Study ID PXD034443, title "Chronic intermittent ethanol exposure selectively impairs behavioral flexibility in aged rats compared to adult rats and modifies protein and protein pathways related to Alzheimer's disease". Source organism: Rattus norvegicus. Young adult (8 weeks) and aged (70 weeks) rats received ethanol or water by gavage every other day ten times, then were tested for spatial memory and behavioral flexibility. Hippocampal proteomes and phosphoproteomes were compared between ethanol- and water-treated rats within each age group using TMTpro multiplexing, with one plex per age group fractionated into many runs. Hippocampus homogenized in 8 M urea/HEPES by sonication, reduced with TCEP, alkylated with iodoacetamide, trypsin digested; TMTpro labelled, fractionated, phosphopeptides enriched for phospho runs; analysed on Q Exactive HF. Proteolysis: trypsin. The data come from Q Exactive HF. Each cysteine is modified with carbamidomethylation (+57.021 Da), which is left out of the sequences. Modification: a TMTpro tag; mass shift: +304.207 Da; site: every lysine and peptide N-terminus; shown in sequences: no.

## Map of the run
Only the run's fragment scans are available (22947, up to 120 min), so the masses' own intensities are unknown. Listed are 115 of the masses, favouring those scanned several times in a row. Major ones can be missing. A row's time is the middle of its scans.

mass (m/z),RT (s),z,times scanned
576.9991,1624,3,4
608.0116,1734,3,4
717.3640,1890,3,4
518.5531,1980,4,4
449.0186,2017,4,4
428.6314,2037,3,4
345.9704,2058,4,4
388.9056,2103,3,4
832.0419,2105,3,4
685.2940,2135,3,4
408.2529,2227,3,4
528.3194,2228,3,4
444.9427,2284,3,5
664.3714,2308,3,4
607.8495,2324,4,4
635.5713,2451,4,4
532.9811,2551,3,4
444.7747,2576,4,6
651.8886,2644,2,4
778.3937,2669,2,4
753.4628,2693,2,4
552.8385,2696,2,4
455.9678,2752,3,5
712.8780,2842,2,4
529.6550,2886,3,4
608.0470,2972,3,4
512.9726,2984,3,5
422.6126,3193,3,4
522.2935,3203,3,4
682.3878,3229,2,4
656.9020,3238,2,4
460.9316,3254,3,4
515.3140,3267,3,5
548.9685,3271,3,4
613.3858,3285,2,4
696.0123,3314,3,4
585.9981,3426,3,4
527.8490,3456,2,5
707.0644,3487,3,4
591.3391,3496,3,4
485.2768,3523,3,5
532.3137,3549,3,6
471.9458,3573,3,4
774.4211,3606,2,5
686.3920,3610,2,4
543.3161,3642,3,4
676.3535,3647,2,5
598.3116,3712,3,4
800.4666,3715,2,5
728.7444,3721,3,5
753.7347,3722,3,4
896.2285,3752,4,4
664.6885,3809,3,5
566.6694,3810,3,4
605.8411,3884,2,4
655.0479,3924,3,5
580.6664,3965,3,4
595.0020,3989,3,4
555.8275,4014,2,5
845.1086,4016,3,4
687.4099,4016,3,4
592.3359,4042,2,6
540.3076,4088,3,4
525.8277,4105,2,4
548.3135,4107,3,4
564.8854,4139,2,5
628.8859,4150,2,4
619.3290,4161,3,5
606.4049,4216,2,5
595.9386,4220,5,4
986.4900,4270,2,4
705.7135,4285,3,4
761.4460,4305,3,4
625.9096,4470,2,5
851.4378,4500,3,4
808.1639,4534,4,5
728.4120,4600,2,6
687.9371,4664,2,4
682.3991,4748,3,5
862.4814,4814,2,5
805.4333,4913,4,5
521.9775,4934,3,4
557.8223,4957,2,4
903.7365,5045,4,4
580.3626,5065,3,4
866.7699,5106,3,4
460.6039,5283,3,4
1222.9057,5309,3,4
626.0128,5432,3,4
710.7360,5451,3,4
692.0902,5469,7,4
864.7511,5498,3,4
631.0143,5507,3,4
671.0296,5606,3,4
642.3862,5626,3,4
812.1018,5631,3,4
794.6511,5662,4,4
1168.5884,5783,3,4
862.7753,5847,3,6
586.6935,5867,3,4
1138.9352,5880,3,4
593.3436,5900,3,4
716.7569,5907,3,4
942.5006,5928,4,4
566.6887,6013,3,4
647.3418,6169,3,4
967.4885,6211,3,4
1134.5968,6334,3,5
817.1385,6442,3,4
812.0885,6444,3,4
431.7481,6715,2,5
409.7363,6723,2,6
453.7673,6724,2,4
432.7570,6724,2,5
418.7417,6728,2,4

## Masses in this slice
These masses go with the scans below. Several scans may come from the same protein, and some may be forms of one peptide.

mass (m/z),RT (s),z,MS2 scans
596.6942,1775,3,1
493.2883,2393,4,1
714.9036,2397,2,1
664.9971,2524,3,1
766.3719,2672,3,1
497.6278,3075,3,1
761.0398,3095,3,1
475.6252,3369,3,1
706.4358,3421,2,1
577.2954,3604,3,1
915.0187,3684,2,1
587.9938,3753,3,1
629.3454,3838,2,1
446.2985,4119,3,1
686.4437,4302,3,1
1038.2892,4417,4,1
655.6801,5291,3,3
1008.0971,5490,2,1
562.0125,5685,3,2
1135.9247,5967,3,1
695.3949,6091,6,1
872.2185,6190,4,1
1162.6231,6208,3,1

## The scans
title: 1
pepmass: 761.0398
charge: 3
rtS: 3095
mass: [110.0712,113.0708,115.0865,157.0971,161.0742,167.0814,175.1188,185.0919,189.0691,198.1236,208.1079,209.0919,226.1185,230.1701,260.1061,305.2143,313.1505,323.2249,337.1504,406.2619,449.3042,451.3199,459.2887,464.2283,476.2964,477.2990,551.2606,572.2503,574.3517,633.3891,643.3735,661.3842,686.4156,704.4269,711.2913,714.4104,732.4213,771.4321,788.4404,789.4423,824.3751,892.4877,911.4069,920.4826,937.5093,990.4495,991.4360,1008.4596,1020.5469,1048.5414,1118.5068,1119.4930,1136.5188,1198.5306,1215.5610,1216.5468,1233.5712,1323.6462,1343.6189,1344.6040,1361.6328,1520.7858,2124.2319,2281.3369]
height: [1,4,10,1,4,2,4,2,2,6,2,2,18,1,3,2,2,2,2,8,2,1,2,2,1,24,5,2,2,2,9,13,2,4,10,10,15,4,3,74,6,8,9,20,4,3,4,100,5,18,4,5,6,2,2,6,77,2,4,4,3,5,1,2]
Interpretation: TAPSAGMQPQPSLCSSAMR (99%)
From: calcium/calmodulin-dependent protein kinase (Camk2g, A0ABK0M3B6)
Assigned peaks:
| m/z | ion |
|---|---|
| 157.0971 | int PS-CO |
| 161.0742 | int GM-CO |
| 167.0814 | int PS-H2O |
| 175.1188 | y1 |
| 185.0919 | int PS |
| 189.0691 | int GM |
| 198.1236 | int QP-CO |
| 226.1185 | int QP |
| 260.1061 | int MQ |
| 305.2143 | whole tag |
| 313.1505 | int QPS |
| 406.2619 | b1 |
| 449.3042 | a2 |
| 459.2887 | b2-H2O |
| 464.2283 | y4 |
| 477.2990 | b2 |
| 551.2606 | y5 |
| 572.2503 | int PSAGMQ |
| 574.3517 | b3 |
| 633.3891 | a4 |
| 643.3735 | b4-H2O |
| 661.3842 | b4 |
| 704.4269 | a5 |
| 711.2913 | y6 |
| 714.4104 | b5-H2O |
| 732.4213 | b5 |
| 771.4321 | b6-H2O |
| 789.4423 | b6 |
| 824.3751 | y7 |
| 892.4877 | a7 |
| 911.4069 | y8 |
| 920.4826 | b7 |
| 990.4495 | y9-H2O |
| 991.4360 | y9-NH3 |
| 1008.4596 | y9 |
| 1020.5469 | a8 |
| 1048.5414 | b8 |
| 1118.5068 | y10-H2O |
| 1119.4930 | y10-NH3 |
| 1136.5188 | y10 |
| 1215.5610 | y11-H2O |
| 1216.5468 | y11-NH3 |
| 1233.5712 | y11 |
| 1343.6189 | y12-H2O |
| 1344.6040 | y12-NH3 |
| 1361.6328 | y12 |

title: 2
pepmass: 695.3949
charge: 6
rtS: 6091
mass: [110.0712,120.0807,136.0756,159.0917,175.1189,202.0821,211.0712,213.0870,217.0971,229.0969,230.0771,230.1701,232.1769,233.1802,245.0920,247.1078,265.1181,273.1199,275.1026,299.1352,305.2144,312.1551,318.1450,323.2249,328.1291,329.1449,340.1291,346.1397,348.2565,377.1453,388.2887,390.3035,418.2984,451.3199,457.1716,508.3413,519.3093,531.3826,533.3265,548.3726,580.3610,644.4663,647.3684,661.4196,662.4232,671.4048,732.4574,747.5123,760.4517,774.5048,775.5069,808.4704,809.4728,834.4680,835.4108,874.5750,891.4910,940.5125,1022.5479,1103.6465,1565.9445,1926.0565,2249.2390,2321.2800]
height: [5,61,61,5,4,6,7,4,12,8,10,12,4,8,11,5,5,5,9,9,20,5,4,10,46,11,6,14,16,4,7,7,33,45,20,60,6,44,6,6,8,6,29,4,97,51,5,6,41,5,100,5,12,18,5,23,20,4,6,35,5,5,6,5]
Interpretation: unidentified

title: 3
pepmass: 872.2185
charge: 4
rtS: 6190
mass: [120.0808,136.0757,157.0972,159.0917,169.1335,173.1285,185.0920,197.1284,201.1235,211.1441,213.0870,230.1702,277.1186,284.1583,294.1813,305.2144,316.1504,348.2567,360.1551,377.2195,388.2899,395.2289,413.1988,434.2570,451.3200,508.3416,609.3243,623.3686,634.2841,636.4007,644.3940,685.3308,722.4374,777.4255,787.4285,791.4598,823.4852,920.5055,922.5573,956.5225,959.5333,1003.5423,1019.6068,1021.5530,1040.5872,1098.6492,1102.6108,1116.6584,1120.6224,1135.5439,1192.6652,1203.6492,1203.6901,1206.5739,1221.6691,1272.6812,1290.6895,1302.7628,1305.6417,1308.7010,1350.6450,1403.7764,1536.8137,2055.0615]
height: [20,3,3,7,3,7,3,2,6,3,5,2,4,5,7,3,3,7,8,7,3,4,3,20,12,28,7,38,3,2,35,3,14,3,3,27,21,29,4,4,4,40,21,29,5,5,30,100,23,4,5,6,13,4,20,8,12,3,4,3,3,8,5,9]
Interpretation: EPLFETVTSLDSFGNLEVSPPVTVN[Deamidated]GK (99%)
From: Protein-arginine deiminase type-2 (Padi2, P20717)
Assigned peaks:
| m/z | ion |
|---|---|
| 120.0808 | immonium F |
| 157.0972 | int SP-CO |
| 169.1335 | int PV-CO |
| 173.1285 | int TV-CO |
| 185.0920 | int SP |
| 197.1284 | int PV |
| 201.1235 | int TV |
| 211.1441 | int PL |
| 277.1186 | int FE |
| 284.1583 | int VSP |
| 294.1813 | int PPV |
| 305.2144 | whole tag |
| 316.1504 | int SLD |
| 395.2289 | int PPVT |
| 434.2570 | b1 |
| 451.3200 | y1 |
| 508.3416 | y2 |
| 609.3243 | int PPVTVN[Deamidated] |
| 623.3686 | y3 |
| 644.3940 | b3 |
| 722.4374 | y4 |
| 791.4598 | b4 |
| 823.4852 | y5 |
| 920.5055 | b5 |
| 922.5573 | y6 |
| 1003.5423 | b6-H2O |
| 1019.6068 | y7 |
| 1021.5530 | b6 |
| 1098.6492 | y8-H2O |
| 1102.6108 | b7-H2O |
| 1116.6584 | y8 |
| 1120.6224 | b7 |
| 1203.6492 | b8-H2O |
| 1203.6901 | y9 |
| 1221.6691 | b8 |
| 1290.6895 | b9-H2O |
| 1302.7628 | y10 |
| 1308.7010 | b9 |
| 1403.7764 | b10-H2O |
| 1536.8137 | b11 |
| 2055.0615 | b16 |

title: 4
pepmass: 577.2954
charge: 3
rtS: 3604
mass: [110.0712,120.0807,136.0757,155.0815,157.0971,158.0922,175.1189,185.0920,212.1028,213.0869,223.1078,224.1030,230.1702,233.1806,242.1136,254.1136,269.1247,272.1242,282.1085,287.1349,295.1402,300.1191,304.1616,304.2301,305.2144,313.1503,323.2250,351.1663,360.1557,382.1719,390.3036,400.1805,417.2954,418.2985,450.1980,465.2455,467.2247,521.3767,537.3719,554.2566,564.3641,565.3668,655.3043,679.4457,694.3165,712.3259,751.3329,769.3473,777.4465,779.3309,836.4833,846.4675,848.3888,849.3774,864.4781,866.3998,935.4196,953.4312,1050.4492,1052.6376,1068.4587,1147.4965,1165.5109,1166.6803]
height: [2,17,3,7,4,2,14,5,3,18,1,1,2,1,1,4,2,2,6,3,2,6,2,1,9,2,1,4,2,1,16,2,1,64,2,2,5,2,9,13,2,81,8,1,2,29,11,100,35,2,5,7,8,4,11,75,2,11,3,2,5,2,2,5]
Interpretation: IFPDSPGGTSYER (99%)
From: NADH dehydrogenase [ubiquinone] 1 beta subcomplex subunit 9 (Ndufb9, B5DER0)
Assigned peaks:
| m/z | ion |
|---|---|
| 120.0807 | immonium F |
| 136.0757 | immonium Y |
| 155.0815 | int PG |
| 157.0971 | int SP-CO |
| 158.0922 | y1-NH3 |
| 175.1189 | y1 |
| 185.0920 | int SP |
| 212.1028 | int PGG |
| 213.0869 | int PD |
| 224.1030 | int SPG-H2O |
| 242.1136 | int SPG |
| 282.1085 | int PDS-H2O |
| 287.1349 | y2-NH3 |
| 300.1191 | int PDS |
| 304.1616 | y2 |
| 305.2144 | whole tag |
| 313.1503 | int PGGT |
| 360.1557 | int FPD |
| 390.3036 | a1 |
| 400.1805 | int PGGTS |
| 418.2985 | b1 |
| 450.1980 | y3-NH3 |
| 467.2247 | y3 |
| 537.3719 | a2 |
| 554.2566 | y4 |
| 565.3668 | b2 |
| 655.3043 | y5 |
| 694.3165 | y6-H2O |
| 712.3259 | y6 |
| 751.3329 | y7-H2O |
| 769.3473 | y7 |
| 777.4465 | b4 |
| 836.4833 | a5 |
| 846.4675 | b5-H2O |
| 848.3888 | y8-H2O |
| 849.3774 | y8-NH3 |
| 864.4781 | b5 |
| 866.3998 | y8 |
| 935.4196 | y9-H2O |
| 953.4312 | y9 |
| 1050.4492 | y10-H2O |
| 1068.4587 | y10 |
| 1147.4965 | y11-H2O |
| 1165.5109 | y11 |

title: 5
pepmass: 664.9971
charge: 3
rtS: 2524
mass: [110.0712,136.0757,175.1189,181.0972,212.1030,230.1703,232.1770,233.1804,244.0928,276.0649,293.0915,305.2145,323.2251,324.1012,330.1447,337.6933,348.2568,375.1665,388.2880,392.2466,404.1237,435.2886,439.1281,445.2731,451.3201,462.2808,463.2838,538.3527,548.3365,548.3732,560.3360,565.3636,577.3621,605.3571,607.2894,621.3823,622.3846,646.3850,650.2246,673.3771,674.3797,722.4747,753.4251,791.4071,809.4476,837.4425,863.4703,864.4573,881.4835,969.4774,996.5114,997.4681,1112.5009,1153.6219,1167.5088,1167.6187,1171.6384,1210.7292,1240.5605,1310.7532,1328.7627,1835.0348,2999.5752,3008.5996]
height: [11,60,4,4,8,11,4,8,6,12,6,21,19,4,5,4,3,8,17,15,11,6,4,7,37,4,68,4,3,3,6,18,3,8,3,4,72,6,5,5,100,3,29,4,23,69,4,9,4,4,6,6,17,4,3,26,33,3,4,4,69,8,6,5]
Interpretation: SAPNYCDQMGNK (99%)
From: Serine/threonine-protein phosphatase 5 (Ppp5c, P53042)
Assigned peaks:
| m/z | ion |
|---|---|
| 136.0757 | immonium Y |
| 212.1030 | int PN |
| 244.0928 | int DQ |
| 276.0649 | int CD |
| 305.2145 | whole tag |
| 324.1012 | int YC |
| 375.1665 | int PNY |
| 392.2466 | b1 |
| 404.1237 | int CDQ |
| 435.2886 | a2 |
| 439.1281 | int YCD |
| 445.2731 | b2-H2O |
| 451.3201 | y1 |
| 463.2838 | b2 |
| 548.3365 | y2-NH3 |
| 560.3360 | b3 |
| 565.3636 | y2 |
| 605.3571 | y3-NH3 |
| 622.3846 | y3 |
| 646.3850 | a4 |
| 650.2246 | int PNYCD |
| 674.3797 | b4 |
| 753.4251 | y4 |
| 809.4476 | a5 |
| 837.4425 | b5 |
| 864.4573 | y5-NH3 |
| 881.4835 | y5 |
| 969.4774 | a6 |
| 996.5114 | y6 |
| 997.4681 | b6 |
| 1112.5009 | b7 |
| 1240.5605 | b8 |

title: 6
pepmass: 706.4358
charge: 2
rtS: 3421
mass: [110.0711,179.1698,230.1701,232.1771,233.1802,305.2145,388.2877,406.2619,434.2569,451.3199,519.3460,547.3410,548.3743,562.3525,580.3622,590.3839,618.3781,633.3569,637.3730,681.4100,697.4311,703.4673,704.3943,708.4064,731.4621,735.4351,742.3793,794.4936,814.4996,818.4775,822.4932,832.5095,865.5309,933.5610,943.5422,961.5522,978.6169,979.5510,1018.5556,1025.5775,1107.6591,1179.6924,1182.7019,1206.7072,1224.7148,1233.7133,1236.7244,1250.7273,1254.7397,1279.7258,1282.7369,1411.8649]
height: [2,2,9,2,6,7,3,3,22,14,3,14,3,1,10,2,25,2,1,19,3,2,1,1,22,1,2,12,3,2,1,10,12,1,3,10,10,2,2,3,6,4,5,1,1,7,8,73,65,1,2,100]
Interpretation: ELALTEK (99%)
From: Protein-arginine deiminase type-2 (Padi2, P20717)
Assigned peaks:
| m/z | ion |
|---|---|
| 305.2145 | whole tag |
| 406.2619 | a1 |
| 434.2569 | b1 |
| 451.3199 | y1 |
| 519.3460 | a2 |
| 547.3410 | b2 |
| 562.3525 | y2-H2O |
| 580.3622 | y2 |
| 590.3839 | a3 |
| 618.3781 | b3 |
| 681.4100 | y3 |
| 697.4311 | prec-H2O^2 |
| 703.4673 | a4 |
| 731.4621 | b4 |
| 794.4936 | y4 |
| 814.4996 | b5-H2O |
| 832.5095 | b5 |
| 865.5309 | y5 |
| 933.5610 | a6 |
| 943.5422 | b6-H2O |
| 961.5522 | b6 |
| 978.6169 | y6 |
| 1411.8649 | prec |

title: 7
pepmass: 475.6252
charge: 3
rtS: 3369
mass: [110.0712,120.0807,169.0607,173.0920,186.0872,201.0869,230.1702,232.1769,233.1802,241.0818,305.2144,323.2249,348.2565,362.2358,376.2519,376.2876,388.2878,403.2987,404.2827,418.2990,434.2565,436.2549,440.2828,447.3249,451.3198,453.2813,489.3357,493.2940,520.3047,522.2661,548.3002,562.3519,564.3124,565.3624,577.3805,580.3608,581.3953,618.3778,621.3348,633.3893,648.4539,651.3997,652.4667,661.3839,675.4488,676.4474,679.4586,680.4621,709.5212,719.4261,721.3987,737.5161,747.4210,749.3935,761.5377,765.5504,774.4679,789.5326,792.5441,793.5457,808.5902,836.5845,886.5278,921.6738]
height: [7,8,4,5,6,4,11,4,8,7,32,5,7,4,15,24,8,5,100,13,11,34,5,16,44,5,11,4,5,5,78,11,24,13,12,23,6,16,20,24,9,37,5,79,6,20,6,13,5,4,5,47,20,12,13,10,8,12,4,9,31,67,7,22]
Interpretation: ENLLAEK (65%) or QDLLAEK (25%)
More than one peptide fits the precursor and some of the fragments.
From: Tumor suppressor candidate 3 (Tusc3, A0A0G2KAE2), if the peptide is right
Assigned peaks (best match):
| m/z | ion |
|---|---|
| 305.2144 | whole tag |
| 434.2565 | b1 |
| 451.3198 | y1 |
| 520.3047 | a2 |
| 548.3002 | b2 |
| 562.3519 | y2-H2O |
| 580.3608 | y2 |
| 633.3893 | a3 |
| 651.3997 | y3 |
| 661.3839 | b3 |
| 774.4679 | b4 |

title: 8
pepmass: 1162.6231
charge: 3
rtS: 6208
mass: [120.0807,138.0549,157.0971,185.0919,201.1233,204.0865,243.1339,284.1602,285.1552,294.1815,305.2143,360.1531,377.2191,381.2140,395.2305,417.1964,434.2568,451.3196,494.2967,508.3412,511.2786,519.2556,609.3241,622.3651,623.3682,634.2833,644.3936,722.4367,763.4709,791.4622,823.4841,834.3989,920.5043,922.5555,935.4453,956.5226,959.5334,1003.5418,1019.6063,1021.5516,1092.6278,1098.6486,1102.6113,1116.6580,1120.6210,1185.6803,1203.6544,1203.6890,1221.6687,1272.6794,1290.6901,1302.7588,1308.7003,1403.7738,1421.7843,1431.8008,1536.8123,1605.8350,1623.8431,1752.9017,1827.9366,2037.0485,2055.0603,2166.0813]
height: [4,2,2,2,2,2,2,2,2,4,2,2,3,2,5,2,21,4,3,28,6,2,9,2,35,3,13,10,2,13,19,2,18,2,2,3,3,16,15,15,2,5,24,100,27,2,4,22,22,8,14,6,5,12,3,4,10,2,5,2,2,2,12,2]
The same neutral mass as scan 3, at another charge and at about the same time. The peaks in common include scan 3's y3, y4, y5, y6, y7, y8, y9 and y10.
Interpretation: EPLFETVTSLDSFGNLEVSPPVTVN[Deamidated]GK (99%)
From: Protein-arginine deiminase type-2 (Padi2, P20717)
Assigned peaks:
| m/z | ion |
|---|---|
| 120.0807 | immonium F |
| 157.0971 | int SP-CO |
| 185.0919 | int SP |
| 201.1233 | int TV |
| 243.1339 | int LE |
| 284.1602 | int VSP |
| 285.1552 | int GNL |
| 294.1815 | int PPV |
| 305.2143 | whole tag |
| 381.2140 | int VSPP |
| 395.2305 | int PPVT |
| 417.1964 | int TSLD |
| 434.2568 | b1 |
| 451.3196 | y1 |
| 494.2967 | int PPVTV |
| 508.3412 | y2 |
| 609.3241 | int PPVTVN[Deamidated] |
| 623.3682 | y3 |
| 644.3936 | b3 |
| 722.4367 | y4 |
| 763.4709 | a4 |
| 791.4622 | b4 |
| 823.4841 | y5 |
| 920.5043 | b5 |
| 922.5555 | y6 |
| 1003.5418 | b6-H2O |
| 1019.6063 | y7 |
| 1021.5516 | b6 |
| 1092.6278 | a7 |
| 1098.6486 | y8-H2O |
| 1102.6113 | b7-H2O |
| 1116.6580 | y8 |
| 1120.6210 | b7 |
| 1185.6803 | y9-H2O |
| 1203.6544 | b8-H2O |
| 1203.6890 | y9 |
| 1221.6687 | b8 |
| 1290.6901 | b9-H2O |
| 1302.7588 | y10 |
| 1308.7003 | b9 |
| 1403.7738 | b10-H2O |
| 1421.7843 | b10 |
| 1431.8008 | y11 |
| 1536.8123 | b11 |
| 1605.8350 | b12-H2O |
| 1623.8431 | b12 |
| 1752.9017 | b13-H2O |
| 1827.9366 | b14 |
| 2037.0485 | b16-H2O |
| 2055.0603 | b16 |
| 2166.0813 | b17-H2O |

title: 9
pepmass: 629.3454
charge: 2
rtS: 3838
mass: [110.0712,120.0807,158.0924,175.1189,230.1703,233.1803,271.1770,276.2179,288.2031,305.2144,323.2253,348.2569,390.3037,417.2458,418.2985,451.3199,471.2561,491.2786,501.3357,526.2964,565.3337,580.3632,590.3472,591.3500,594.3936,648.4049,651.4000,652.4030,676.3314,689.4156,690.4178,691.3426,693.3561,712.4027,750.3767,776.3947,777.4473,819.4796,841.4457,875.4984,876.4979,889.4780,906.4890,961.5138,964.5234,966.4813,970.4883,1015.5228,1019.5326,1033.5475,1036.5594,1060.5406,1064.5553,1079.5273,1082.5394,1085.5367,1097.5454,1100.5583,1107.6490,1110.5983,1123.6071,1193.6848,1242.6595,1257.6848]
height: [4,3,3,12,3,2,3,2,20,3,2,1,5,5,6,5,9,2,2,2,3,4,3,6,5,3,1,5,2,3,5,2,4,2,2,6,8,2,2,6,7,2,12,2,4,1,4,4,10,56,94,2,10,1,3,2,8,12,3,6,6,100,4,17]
Interpretation: LM[Oxidation]FEELR (90%)
From: RNA-splicing ligase RtcB homolog (Rtcb, Q6AYT3)
Assigned peaks:
| m/z | ion |
|---|---|
| 120.0807 | immonium F |
| 158.0924 | y1-NH3 |
| 175.1189 | y1 |
| 271.1770 | y2-NH3 |
| 288.2031 | y2 |
| 305.2144 | whole tag |
| 390.3037 | a1 |
| 417.2458 | y3 |
| 418.2985 | b1 |
| 501.3357 | b2-CH4SO |
| 565.3337 | b2 |
| 648.4049 | b3-CH4SO |
| 676.3314 | y5-NH3 |
| 693.3561 | y5 |
| 712.4027 | b3 |
| 776.3947 | y6-CH4SO |
| 777.4473 | b4-CH4SO |
| 841.4457 | b4 |
| 906.4890 | b5-CH4SO |
| 970.4883 | b5 |
| 1257.6848 | prec |

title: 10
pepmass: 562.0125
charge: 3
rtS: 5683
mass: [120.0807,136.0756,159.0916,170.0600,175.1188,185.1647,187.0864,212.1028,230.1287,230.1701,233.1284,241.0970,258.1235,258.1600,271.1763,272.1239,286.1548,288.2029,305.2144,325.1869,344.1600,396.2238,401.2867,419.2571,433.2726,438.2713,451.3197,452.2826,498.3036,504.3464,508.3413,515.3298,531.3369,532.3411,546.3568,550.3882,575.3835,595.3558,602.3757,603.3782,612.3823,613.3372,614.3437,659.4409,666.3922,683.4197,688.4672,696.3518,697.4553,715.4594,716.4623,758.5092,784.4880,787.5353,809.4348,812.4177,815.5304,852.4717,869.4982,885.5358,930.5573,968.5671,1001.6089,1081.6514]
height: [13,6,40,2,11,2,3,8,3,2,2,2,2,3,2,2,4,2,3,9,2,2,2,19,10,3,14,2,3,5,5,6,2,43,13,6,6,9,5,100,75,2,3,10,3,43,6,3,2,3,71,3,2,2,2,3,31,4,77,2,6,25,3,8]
Interpretation: NLAIVWAPNLLR (80%) or NLALVWAPNLLR (20%)
These differ only by I and L, which have the same mass.
From: Rho GTPase activating protein 32 (Arhgap32, A0ABK0LN08)
Assigned peaks (best match):
| m/z | ion |
|---|---|
| 159.0916 | immonium W |
| 175.1188 | y1 |
| 212.1028 | int PN |
| 230.1287 | int WA-CO |
| 258.1235 | int WA |
| 258.1600 | int VW-CO |
| 271.1763 | y2-NH3 |
| 286.1548 | int VW |
| 288.2029 | y2 |
| 305.2144 | whole tag |
| 325.1869 | int PNL |
| 396.2238 | int APNL |
| 401.2867 | y3 |
| 419.2571 | b1 |
| 438.2713 | int PNLL |
| 498.3036 | y4-NH3 |
| 504.3464 | a2 |
| 515.3298 | y4 |
| 532.3411 | b2 |
| 575.3835 | a3 |
| 595.3558 | y5-NH3 |
| 603.3782 | b3 |
| 612.3823 | y5 |
| 666.3922 | y6-NH3 |
| 683.4197 | y6 |
| 688.4672 | a4 |
| 716.4623 | b4 |
| 787.5353 | a5 |
| 815.5304 | b5 |
| 852.4717 | y7-NH3 |
| 869.4982 | y7 |
| 968.5671 | y8 |
| 1001.6089 | b6 |
| 1081.6514 | y9 |

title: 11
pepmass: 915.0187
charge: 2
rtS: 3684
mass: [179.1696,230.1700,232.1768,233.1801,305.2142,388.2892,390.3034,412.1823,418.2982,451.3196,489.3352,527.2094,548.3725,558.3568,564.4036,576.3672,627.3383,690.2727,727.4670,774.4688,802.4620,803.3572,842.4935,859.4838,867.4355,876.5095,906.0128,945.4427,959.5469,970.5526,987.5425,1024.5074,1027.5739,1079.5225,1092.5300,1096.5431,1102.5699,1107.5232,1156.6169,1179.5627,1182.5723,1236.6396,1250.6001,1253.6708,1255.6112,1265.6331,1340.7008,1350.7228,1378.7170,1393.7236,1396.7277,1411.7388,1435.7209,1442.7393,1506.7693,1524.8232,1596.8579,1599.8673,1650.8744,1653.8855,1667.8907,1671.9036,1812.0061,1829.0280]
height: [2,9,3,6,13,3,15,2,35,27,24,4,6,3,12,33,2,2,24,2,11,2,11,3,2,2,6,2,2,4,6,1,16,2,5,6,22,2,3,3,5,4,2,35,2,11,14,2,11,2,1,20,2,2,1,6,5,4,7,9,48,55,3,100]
Interpretation: IASPEGQDYLK (99%)
From: RNA-splicing ligase RtcB homolog (Rtcb, Q6AYT3)
Assigned peaks:
| m/z | ion |
|---|---|
| 305.2142 | whole tag |
| 390.3034 | a1 |
| 412.1823 | int PEGQ |
| 418.2982 | b1 |
| 451.3196 | y1 |
| 489.3352 | b2 |
| 527.2094 | int PEGQD |
| 548.3725 | a3 |
| 558.3568 | b3-H2O |
| 564.4036 | y2 |
| 576.3672 | b3 |
| 627.3383 | y8^2 |
| 690.2727 | int PEGQDY |
| 727.4670 | y3 |
| 774.4688 | a5 |
| 802.4620 | b5 |
| 842.4935 | y4 |
| 859.4838 | b6 |
| 906.0128 | prec-H2O^2 |
| 959.5469 | a7 |
| 970.5526 | y5 |
| 987.5425 | b7 |
| 1027.5739 | y6 |
| 1102.5699 | b8 |
| 1156.6169 | y7 |
| 1236.6396 | y8-NH3 |
| 1253.6708 | y8 |
| 1265.6331 | b9 |
| 1340.7008 | y9 |
| 1350.7228 | a10 |
| 1378.7170 | b10 |
| 1393.7236 | y10-H2O |
| 1411.7388 | y10 |
| 1829.0280 | prec |

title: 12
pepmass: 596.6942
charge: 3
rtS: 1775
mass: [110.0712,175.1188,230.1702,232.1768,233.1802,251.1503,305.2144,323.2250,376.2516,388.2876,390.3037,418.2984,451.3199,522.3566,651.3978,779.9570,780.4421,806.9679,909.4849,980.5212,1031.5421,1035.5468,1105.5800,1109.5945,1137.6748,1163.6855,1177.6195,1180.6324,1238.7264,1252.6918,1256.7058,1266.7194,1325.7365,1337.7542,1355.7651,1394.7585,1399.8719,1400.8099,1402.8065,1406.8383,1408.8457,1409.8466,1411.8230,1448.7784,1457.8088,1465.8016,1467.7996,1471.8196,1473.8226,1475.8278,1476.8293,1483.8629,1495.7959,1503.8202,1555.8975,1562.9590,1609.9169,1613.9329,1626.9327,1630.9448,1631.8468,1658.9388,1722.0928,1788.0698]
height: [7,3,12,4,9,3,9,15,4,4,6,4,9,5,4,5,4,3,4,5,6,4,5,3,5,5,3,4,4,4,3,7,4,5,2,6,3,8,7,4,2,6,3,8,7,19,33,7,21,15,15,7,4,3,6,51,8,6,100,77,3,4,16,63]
Interpretation: AKAEEEAK (90%)
From: Caldesmon 1 (Cald1, A0A8I6GCL3)
Assigned peaks:
| m/z | ion |
|---|---|
| 305.2144 | whole tag |
| 376.2516 | b1 |
| 451.3199 | y1 |
| 522.3566 | y2 |
| 651.3978 | y3 |
| 780.4421 | y4 |
| 909.4849 | y5 |
| 980.5212 | y6 |
| 1137.6748 | b5 |
| 1238.7264 | a6 |
| 1266.7194 | b6 |
| 1337.7542 | b7 |
| 1788.0698 | prec |

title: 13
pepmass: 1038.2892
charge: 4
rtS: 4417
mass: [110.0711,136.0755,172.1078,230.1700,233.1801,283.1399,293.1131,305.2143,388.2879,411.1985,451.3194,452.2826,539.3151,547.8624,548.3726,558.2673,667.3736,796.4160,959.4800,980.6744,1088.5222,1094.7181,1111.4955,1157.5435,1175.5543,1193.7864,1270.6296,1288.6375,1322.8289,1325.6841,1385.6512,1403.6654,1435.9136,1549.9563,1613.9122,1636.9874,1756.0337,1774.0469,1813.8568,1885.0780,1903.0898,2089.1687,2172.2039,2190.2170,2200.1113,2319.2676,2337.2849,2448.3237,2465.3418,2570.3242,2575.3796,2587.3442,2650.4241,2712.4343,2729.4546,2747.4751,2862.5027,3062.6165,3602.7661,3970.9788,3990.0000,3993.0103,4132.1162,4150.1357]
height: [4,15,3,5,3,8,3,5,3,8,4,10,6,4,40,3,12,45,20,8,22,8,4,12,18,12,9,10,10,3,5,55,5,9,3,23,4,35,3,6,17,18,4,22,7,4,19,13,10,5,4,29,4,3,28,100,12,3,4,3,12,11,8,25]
Interpretation: FSQEYESIDPGQQFTWEHSNLEVNKPK (99%)
From: protein-tyrosine-phosphatase (Ptprd, A0ABK0LD14)
Assigned peaks:
| m/z | ion |
|---|---|
| 110.0711 | immonium H |
| 136.0755 | immonium Y |
| 283.1399 | int PGQ |
| 293.1131 | int EY |
| 305.2143 | whole tag |
| 411.1985 | int PGQQ |
| 451.3194 | y1 |
| 452.2826 | b1 |
| 539.3151 | b2 |
| 547.8624 | y4^2 |
| 548.3726 | y2 |
| 558.2673 | int PGQQF |
| 667.3736 | b3 |
| 796.4160 | b4 |
| 959.4800 | b5 |
| 980.6744 | y3 |
| 1088.5222 | b6 |
| 1094.7181 | y4 |
| 1157.5435 | b7-H2O |
| 1175.5543 | b7 |
| 1193.7864 | y5 |
| 1270.6296 | b8-H2O |
| 1288.6375 | b8 |
| 1322.8289 | y6 |
| 1385.6512 | b9-H2O |
| 1403.6654 | b9 |
| 1435.9136 | y7 |
| 1549.9563 | y8 |
| 1636.9874 | y9 |
| 1756.0337 | y10-H2O |
| 1774.0469 | y10 |
| 1813.8568 | b13 |
| 1885.0780 | y11-H2O |
| 1903.0898 | y11 |
| 2089.1687 | y12 |
| 2172.2039 | y13-H2O |
| 2190.2170 | y13 |
| 2319.2676 | y14-H2O |
| 2337.2849 | y14 |
| 2448.3237 | y15-NH3 |
| 2465.3418 | y15 |
| 2575.3796 | y16-H2O |
| 2650.4241 | y17 |
| 2729.4546 | y18-H2O |
| 2747.4751 | y18 |
| 2862.5027 | y19 |
| 3062.6165 | y21 |
| 3602.7661 | b25 |
| 4150.1357 | prec |

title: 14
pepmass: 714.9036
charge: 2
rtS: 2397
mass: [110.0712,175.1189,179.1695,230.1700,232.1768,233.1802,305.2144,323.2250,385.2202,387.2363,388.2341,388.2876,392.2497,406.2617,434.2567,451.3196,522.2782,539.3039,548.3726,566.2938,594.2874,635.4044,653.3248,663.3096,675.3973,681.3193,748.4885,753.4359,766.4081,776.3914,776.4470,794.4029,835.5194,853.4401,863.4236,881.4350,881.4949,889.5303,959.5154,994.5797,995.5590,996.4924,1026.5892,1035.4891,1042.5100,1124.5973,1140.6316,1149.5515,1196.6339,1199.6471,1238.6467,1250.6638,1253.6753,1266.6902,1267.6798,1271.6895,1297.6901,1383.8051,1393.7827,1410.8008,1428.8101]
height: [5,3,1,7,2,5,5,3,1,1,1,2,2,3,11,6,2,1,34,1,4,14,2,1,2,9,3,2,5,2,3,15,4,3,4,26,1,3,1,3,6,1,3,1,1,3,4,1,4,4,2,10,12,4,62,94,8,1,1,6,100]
Interpretation: ECSLSPK (99%)
From: Dematin actin binding protein (Dmtn, A0A8I6AT61)
Assigned peaks:
| m/z | ion |
|---|---|
| 305.2144 | whole tag |
| 406.2617 | a1 |
| 434.2567 | b1 |
| 451.3196 | y1 |
| 548.3726 | y2 |
| 566.2938 | a2 |
| 594.2874 | b2 |
| 635.4044 | y3 |
| 653.3248 | a3 |
| 663.3096 | b3-H2O |
| 681.3193 | b3 |
| 748.4885 | y4 |
| 766.4081 | a4 |
| 776.3914 | b4-H2O |
| 794.4029 | b4 |
| 835.5194 | y5 |
| 853.4401 | a5 |
| 863.4236 | b5-H2O |
| 881.4350 | b5 |
| 995.5590 | y6 |

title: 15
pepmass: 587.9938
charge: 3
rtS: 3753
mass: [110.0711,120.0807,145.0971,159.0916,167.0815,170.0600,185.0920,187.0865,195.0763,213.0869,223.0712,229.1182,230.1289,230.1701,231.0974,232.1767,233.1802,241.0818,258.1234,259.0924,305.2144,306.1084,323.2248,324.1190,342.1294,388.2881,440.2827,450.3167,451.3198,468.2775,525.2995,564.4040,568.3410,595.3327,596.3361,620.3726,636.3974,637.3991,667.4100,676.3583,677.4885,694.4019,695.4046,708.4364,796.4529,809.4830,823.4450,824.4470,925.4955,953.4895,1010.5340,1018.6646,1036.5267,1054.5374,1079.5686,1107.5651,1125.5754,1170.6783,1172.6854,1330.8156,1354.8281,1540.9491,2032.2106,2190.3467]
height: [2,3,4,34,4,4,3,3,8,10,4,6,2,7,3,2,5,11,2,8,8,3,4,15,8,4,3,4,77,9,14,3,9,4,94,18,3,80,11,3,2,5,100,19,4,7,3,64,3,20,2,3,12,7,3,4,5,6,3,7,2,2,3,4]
Interpretation: YGAVEETAWK (99%)
From: bMERB domain-containing protein 1 (Bmerb1, Q5FVJ5)
Assigned peaks:
| m/z | ion |
|---|---|
| 159.0916 | immonium W |
| 213.0869 | int ET-H2O |
| 229.1182 | int VE |
| 230.1289 | int AW-CO |
| 231.0974 | int ET |
| 241.0818 | int EE-H2O |
| 258.1234 | int AW |
| 259.0924 | int EE |
| 305.2144 | whole tag |
| 440.2827 | a1 |
| 451.3198 | y1 |
| 468.2775 | b1 |
| 525.2995 | b2 |
| 568.3410 | a3 |
| 596.3361 | b3 |
| 620.3726 | y2-NH3 |
| 637.3991 | y2 |
| 667.4100 | a4 |
| 695.4046 | b4 |
| 708.4364 | y3 |
| 796.4529 | a5 |
| 809.4830 | y4 |
| 824.4470 | b5 |
| 925.4955 | a6 |
| 953.4895 | b6 |
| 1036.5267 | b7-H2O |
| 1054.5374 | b7 |
| 1107.5651 | b8-H2O |
| 1125.5754 | b8 |

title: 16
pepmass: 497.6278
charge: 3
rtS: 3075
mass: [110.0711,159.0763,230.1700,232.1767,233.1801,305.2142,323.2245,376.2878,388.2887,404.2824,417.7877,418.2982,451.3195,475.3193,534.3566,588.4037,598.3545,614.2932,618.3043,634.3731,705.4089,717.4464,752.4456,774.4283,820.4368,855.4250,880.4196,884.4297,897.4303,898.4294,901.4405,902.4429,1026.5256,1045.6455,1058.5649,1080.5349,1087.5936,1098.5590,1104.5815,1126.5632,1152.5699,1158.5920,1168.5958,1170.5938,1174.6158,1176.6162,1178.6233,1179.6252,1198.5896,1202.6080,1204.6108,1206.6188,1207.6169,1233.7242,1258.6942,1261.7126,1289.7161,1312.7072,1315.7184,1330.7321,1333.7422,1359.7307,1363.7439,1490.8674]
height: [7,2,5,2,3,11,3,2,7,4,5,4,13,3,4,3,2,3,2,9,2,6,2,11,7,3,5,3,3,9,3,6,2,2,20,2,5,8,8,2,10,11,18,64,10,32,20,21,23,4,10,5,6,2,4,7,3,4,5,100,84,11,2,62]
Interpretation: VALETAEK and a sodium ion in place of a proton (+21.982 Da), position not fixed by the fragments (40%) or something else (60%)
From: Active breakpoint cluster region-related protein (Abr, A0A0G2JTR4), if the peptide is right
Assigned peaks:
| m/z | ion |
|---|---|
| 305.2142 | whole tag |
| 376.2878 | a1 |
| 404.2824 | b1 |
| 451.3195 | y1 |
| 475.3193 | b2 |
| 588.4037 | b3 |
| 634.3731 | y3-NH3 |
| 752.4456 | y4 |
| 1087.5936 | y7 |
| 1490.8674 | prec |

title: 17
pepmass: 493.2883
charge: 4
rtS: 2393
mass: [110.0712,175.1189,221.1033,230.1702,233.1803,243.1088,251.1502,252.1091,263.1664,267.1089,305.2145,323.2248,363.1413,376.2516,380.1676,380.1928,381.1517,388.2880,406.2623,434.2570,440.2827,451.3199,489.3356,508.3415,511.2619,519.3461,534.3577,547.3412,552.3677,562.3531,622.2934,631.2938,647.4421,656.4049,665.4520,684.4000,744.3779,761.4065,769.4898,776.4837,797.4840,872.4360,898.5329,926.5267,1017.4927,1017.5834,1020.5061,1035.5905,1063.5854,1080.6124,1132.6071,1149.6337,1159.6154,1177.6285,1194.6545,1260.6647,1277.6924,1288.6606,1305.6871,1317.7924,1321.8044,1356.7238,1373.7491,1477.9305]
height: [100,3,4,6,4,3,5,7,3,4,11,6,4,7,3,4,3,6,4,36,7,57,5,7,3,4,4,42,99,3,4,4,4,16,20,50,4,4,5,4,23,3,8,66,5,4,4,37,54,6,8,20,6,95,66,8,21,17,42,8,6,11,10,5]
Interpretation: ELHLEHNQLTK (99%)
From: Leucine-rich repeat transmembrane neuronal protein 2 (Lrrtm2, D4A7P2)
Assigned peaks:
| m/z | ion |
|---|---|
| 110.0712 | immonium H |
| 243.1088 | int NQ |
| 251.1502 | int LH |
| 252.1091 | int HN |
| 267.1089 | int EH |
| 305.2145 | whole tag |
| 363.1413 | int EHN-H2O |
| 380.1676 | int HNQ |
| 380.1928 | int HLE |
| 381.1517 | int EHN |
| 406.2623 | a1 |
| 434.2570 | b1 |
| 451.3199 | y1 |
| 519.3461 | a2 |
| 534.3577 | y2-H2O |
| 547.3412 | b2 |
| 552.3677 | y2 |
| 647.4421 | y3-H2O |
| 656.4049 | a3 |
| 665.4520 | y3 |
| 684.4000 | b3 |
| 769.4898 | a4 |
| 776.4837 | y4-NH3 |
| 797.4840 | b4 |
| 898.5329 | a5 |
| 926.5267 | b5 |
| 1035.5905 | a6 |
| 1063.5854 | b6 |
| 1149.6337 | a7 |
| 1159.6154 | b7-H2O |
| 1177.6285 | b7 |
| 1277.6924 | a8 |
| 1288.6606 | b8-NH3 |
| 1305.6871 | b8 |

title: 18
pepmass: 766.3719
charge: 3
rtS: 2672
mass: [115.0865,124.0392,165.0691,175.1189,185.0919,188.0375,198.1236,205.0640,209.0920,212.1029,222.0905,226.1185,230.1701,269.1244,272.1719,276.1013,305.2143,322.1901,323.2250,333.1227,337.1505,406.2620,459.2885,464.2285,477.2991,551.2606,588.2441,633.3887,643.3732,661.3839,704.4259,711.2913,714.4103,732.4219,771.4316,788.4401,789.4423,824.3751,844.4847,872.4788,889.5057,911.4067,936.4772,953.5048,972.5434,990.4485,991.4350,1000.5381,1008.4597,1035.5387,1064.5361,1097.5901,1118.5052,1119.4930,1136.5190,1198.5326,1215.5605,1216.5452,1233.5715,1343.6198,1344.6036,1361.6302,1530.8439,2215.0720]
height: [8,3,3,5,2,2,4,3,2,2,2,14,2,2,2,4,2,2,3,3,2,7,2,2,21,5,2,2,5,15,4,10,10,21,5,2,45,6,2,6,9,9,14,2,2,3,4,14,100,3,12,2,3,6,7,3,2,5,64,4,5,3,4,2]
Compared with scan 1, this peptide measures about 16.00 Da heavier. Shared peaks include that scan's y5, y6, y7, y8, y9, y10, y11 and y12. Moved by the same mass: that scan's b7 to 936.4772, b8 to 1064.5361.
Interpretation: TAPSAGM[Oxidation]QPQPSLCSSAMR (99%)
From: calcium/calmodulin-dependent protein kinase (Camk2g, A0ABK0M3B6)
Assigned peaks:
| m/z | ion |
|---|---|
| 175.1189 | y1 |
| 185.0919 | int PS |
| 198.1236 | int QP-CO |
| 205.0640 | int GM[Oxidation] |
| 226.1185 | int QP |
| 276.1013 | int M[Oxidation]Q |
| 305.2143 | whole tag |
| 333.1227 | int GM[Oxidation]Q |
| 406.2620 | b1 |
| 459.2885 | b2-H2O |
| 464.2285 | y4 |
| 477.2991 | b2 |
| 551.2606 | y5 |
| 588.2441 | int PSAGM[Oxidation]Q |
| 633.3887 | a4 |
| 643.3732 | b4-H2O |
| 661.3839 | b4 |
| 704.4259 | a5 |
| 711.2913 | y6 |
| 714.4103 | b5-H2O |
| 732.4219 | b5 |
| 771.4316 | b6-H2O |
| 789.4423 | b6 |
| 824.3751 | y7 |
| 872.4788 | b7-CH4SO |
| 911.4067 | y8 |
| 936.4772 | b7 |
| 990.4485 | y9-H2O |
| 991.4350 | y9-NH3 |
| 1000.5381 | b8-CH4SO |
| 1008.4597 | y9 |
| 1064.5361 | b8 |
| 1097.5901 | b9-CH4SO |
| 1118.5052 | y10-H2O |
| 1119.4930 | y10-NH3 |
| 1136.5190 | y10 |
| 1215.5605 | y11-H2O |
| 1216.5452 | y11-NH3 |
| 1233.5715 | y11 |
| 1343.6198 | y12-H2O |
| 1344.6036 | y12-NH3 |
| 1361.6302 | y12 |

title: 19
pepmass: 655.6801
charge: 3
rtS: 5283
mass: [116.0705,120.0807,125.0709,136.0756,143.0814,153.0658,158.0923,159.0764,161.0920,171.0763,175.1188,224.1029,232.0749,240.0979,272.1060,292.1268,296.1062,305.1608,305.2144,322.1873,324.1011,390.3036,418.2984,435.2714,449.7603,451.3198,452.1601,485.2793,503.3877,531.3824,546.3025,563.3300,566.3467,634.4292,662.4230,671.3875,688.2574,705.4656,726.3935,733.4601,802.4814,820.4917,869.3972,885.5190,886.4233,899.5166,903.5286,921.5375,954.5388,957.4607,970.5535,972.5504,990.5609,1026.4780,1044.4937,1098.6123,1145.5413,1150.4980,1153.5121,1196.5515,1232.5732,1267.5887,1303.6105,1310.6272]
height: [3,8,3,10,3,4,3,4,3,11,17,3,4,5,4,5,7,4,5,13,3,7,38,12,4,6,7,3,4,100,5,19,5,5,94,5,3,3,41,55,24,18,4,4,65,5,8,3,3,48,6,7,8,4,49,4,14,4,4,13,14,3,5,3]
Interpretation: LLMASTSACYQLFR (99%)
From: Protein-arginine deiminase type-2 (Padi2, P20717)
Assigned peaks:
| m/z | ion |
|---|---|
| 120.0807 | immonium F |
| 136.0756 | immonium Y |
| 158.0923 | y1-NH3 |
| 159.0764 | int AS |
| 175.1188 | y1 |
| 232.0749 | int AC |
| 292.1268 | int YQ |
| 296.1062 | int CY-CO |
| 305.1608 | y2-NH3 |
| 305.2144 | whole tag |
| 322.1873 | y2 |
| 324.1011 | int CY |
| 390.3036 | a1 |
| 418.2984 | b1 |
| 435.2714 | y3 |
| 452.1601 | int CYQ |
| 503.3877 | a2 |
| 531.3824 | b2 |
| 546.3025 | y4-NH3 |
| 563.3300 | y4 |
| 634.4292 | a3 |
| 662.4230 | b3 |
| 705.4656 | a4 |
| 726.3935 | y5 |
| 733.4601 | b4 |
| 802.4814 | b5-H2O |
| 820.4917 | b5 |
| 869.3972 | y6-NH3 |
| 886.4233 | y6 |
| 903.5286 | b6-H2O |
| 921.5375 | b6 |
| 957.4607 | y7 |
| 990.5609 | b7-H2O |
| 1026.4780 | y8-H2O |
| 1044.4937 | y8 |
| 1145.5413 | y9 |
| 1232.5732 | y10 |
| 1303.6105 | y11 |

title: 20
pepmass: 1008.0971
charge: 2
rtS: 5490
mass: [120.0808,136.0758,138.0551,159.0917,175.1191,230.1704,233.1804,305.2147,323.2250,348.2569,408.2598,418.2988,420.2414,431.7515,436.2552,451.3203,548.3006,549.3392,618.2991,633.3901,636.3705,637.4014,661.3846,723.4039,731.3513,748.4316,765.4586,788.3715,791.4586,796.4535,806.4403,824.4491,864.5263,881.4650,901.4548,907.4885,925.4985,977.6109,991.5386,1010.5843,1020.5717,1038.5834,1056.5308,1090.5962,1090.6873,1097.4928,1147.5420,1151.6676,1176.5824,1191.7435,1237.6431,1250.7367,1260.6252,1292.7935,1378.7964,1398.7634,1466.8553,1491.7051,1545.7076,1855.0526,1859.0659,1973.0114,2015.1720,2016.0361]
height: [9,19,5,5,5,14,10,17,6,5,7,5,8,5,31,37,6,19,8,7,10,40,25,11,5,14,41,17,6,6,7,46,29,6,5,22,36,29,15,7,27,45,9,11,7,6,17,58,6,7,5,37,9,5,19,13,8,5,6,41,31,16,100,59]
Interpretation: MLSSTTILVQWK (99%)
From: protein-tyrosine-phosphatase (Ptprd, A0ABK0LD14)
Assigned peaks:
| m/z | ion |
|---|---|
| 159.0917 | immonium W |
| 305.2147 | whole tag |
| 408.2598 | a1 |
| 436.2552 | b1 |
| 451.3203 | y1 |
| 549.3392 | b2 |
| 636.3705 | b3 |
| 637.4014 | y2 |
| 723.4039 | b4 |
| 748.4316 | y3-NH3 |
| 765.4586 | y3 |
| 796.4535 | a5 |
| 806.4403 | b5-H2O |
| 824.4491 | b5 |
| 864.5263 | y4 |
| 907.4885 | b6-H2O |
| 925.4985 | b6 |
| 977.6109 | y5 |
| 1010.5843 | a7 |
| 1020.5717 | b7-H2O |
| 1038.5834 | b7 |
| 1090.6873 | y6 |
| 1151.6676 | b8 |
| 1191.7435 | y7 |
| 1250.7367 | b9 |
| 1292.7935 | y8 |
| 1378.7964 | b10 |
| 1466.8553 | y10 |

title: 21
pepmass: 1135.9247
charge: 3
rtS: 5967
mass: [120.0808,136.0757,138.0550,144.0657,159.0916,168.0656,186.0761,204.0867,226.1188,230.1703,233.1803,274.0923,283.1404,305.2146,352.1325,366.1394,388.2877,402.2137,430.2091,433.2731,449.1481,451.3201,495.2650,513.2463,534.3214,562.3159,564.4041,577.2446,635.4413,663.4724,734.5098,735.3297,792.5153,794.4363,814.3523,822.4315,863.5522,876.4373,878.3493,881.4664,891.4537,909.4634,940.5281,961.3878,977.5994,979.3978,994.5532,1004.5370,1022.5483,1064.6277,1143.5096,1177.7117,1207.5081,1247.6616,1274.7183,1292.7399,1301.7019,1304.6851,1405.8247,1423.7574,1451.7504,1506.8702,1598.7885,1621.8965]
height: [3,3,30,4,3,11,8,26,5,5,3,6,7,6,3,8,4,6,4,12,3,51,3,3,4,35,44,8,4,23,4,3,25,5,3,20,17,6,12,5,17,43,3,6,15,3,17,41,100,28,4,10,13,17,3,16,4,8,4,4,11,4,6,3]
Interpretation: QEPYSLPQGFM[Oxidation]WDTLDLSNAEVLK (99%)
From: Glycylpeptide N-tetradecanoyltransferase (Nmt2, A0A8I5ZLL5)
Assigned peaks:
| m/z | ion |
|---|---|
| 120.0808 | immonium F |
| 136.0757 | immonium Y |
| 159.0916 | immonium W |
| 226.1188 | int PQ |
| 283.1404 | int PQG |
| 305.2146 | whole tag |
| 352.1325 | int GFM[Oxidation] |
| 430.2091 | int PQGF |
| 433.2731 | b1 |
| 449.1481 | int M[Oxidation]WD |
| 451.3201 | y1 |
| 534.3214 | a2 |
| 562.3159 | b2 |
| 564.4041 | y2 |
| 577.2446 | int PQGFM[Oxidation] |
| 663.4724 | y3 |
| 792.5153 | y4 |
| 794.4363 | a4 |
| 822.4315 | b4 |
| 863.5522 | y5 |
| 881.4664 | a5 |
| 891.4537 | b5-H2O |
| 909.4634 | b5 |
| 977.5994 | y6 |
| 994.5532 | a6 |
| 1004.5370 | b6-H2O |
| 1022.5483 | b6 |
| 1064.6277 | y7 |
| 1177.7117 | y8 |
| 1247.6616 | b8 |
| 1274.7183 | y9-H2O |
| 1292.7399 | y9 |
| 1304.6851 | b9 |
| 1405.8247 | y10 |
| 1423.7574 | a10 |
| 1451.7504 | b10 |
| 1506.8702 | y11 |
| 1598.7885 | b11 |
| 1621.8965 | y12 |

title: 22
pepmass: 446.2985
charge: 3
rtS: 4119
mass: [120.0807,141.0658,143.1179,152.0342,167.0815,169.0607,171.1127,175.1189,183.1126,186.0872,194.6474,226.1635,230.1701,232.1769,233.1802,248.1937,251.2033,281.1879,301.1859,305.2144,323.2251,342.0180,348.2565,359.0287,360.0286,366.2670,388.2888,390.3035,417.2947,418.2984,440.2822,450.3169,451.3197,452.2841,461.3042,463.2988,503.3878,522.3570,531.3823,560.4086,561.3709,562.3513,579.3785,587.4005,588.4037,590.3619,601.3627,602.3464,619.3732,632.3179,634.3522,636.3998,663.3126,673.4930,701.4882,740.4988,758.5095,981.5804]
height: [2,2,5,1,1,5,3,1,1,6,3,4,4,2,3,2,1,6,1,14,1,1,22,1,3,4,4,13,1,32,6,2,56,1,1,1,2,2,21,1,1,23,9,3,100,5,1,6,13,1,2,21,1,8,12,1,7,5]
Interpretation: LLGLGQK (99%)
From: Nuclear autoantigenic sperm protein (Nasp, Q66HD3)
Assigned peaks:
| m/z | ion |
|---|---|
| 143.1179 | int LG-CO |
| 171.1127 | int LG |
| 186.0872 | int GQ |
| 226.1635 | y1^2 |
| 305.2144 | whole tag |
| 390.3035 | a1 |
| 418.2984 | b1 |
| 451.3197 | y1 |
| 503.3878 | a2 |
| 531.3823 | b2 |
| 560.4086 | a3 |
| 561.3709 | y2-H2O |
| 562.3513 | y2-NH3 |
| 579.3785 | y2 |
| 588.4037 | b3 |
| 619.3732 | y3-NH3 |
| 636.3998 | y3 |
| 673.4930 | a4 |
| 701.4882 | b4 |
| 740.4988 | b5-H2O |
| 758.5095 | b5 |

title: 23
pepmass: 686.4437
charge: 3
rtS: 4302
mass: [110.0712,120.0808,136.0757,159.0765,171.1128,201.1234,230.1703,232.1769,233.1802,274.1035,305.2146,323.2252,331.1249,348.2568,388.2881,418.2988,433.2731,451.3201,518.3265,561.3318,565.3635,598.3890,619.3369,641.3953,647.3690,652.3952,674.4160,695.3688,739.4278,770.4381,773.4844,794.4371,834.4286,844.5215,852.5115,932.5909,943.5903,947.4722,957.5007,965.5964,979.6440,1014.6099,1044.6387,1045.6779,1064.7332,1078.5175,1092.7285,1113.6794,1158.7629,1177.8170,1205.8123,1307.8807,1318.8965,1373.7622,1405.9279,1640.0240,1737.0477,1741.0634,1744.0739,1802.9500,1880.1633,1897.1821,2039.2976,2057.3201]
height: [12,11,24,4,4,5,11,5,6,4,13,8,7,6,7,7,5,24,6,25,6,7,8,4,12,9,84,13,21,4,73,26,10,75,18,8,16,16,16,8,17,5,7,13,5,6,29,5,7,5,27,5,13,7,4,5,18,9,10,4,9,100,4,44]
Interpretation: LKELILSSNK (99%)
From: Leucine-rich repeat transmembrane neuronal protein 2 (Lrrtm2, D4A7P2) (or a close relative)
Assigned peaks:
| m/z | ion |
|---|---|
| 305.2146 | whole tag |
| 418.2988 | b1 |
| 451.3201 | y1 |
| 565.3635 | y2 |
| 652.3952 | y3 |
| 739.4278 | y4 |
| 852.5115 | y5 |
| 965.5964 | y6 |
| 979.6440 | b3 |
| 1064.7332 | a4 |
| 1092.7285 | b4 |
| 1177.8170 | a5 |
| 1205.8123 | b5 |
| 1318.8965 | b6 |
| 1405.9279 | b7 |
| 1640.0240 | y9 |
| 2057.3201 | prec |

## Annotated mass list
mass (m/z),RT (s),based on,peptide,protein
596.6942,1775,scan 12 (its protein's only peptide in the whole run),AKAEEEAK,Cald1 (rests on one peptide)
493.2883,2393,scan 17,ELHLEHNQLTK,Lrrtm2
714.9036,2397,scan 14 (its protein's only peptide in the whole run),ECSLSPK,Dmtn (rests on one peptide)
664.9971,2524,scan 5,SAPNYCDQMGNK,Ppp5c
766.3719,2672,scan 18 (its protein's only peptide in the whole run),TAPSAGM[Oxidation]QPQPSLCSSAMR,Camk2g (rests on one peptide)
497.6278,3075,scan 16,"VALETAEK and a sodium ion in place of a proton (+21.982 Da), position not fixed by the fragments (only a guess)","Abr, if the peptide is right"
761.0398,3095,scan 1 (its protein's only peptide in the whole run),TAPSAGMQPQPSLCSSAMR,Camk2g (rests on one peptide)
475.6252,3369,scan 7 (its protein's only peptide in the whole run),ENLLAEK (uncertain),"Tusc3, if the peptide is right (rests on one peptide)"
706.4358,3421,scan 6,ELALTEK,Padi2
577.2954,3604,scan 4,IFPDSPGGTSYER,Ndufb9
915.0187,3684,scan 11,IASPEGQDYLK,Rtcb
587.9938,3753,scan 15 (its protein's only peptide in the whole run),YGAVEETAWK,Bmerb1 (rests on one peptide)
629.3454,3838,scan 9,LM[Oxidation]FEELR,Rtcb
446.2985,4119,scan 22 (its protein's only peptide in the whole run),LLGLGQK,Nasp (rests on one peptide)
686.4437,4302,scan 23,LKELILSSNK,Lrrtm2 (or a close relative)
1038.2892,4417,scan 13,FSQEYESIDPGQQFTWEHSNLEVNKPK,Ptprd
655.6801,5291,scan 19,LLMASTSACYQLFR,Padi2
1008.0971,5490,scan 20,MLSSTTILVQWK,Ptprd
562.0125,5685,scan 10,NLAIVWAPNLLR (I or L uncertain),Arhgap32
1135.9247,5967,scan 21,QEPYSLPQGFM[Oxidation]WDTLDLSNAEVLK,Nmt2
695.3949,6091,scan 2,not assigned,-
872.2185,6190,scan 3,EPLFETVTSLDSFGNLEVSPPVTVN[Deamidated]GK,Padi2
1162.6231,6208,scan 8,EPLFETVTSLDSFGNLEVSPPVTVN[Deamidated]GK,Padi2

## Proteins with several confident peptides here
- Scans 3, 6, 8 and 19: 3 peptides of Protein-arginine deiminase type-2 (Padi2, P20717). These scans cover residues 396-422, 489-502 and 558-564 of its 665 residues.
- Scans 9 and 11: 2 peptides of RNA-splicing ligase RtcB homolog (Rtcb, Q6AYT3). These scans cover residues 45-51 and 298-308 of its 505 residues.
- Scans 13 and 20: 2 peptides of protein-tyrosine-phosphatase (Ptprd, A0ABK0LD14). These scans cover residues 431-442 and 1374-1400 of its 1929 residues.
- Scans 17 and 23: 2 peptides of Leucine-rich repeat transmembrane neuronal protein 2 (Lrrtm2, D4A7P2). These scans cover residues 111-120 and 209-219 of its 515 residues. 1 of the peptides could also come from a close relative.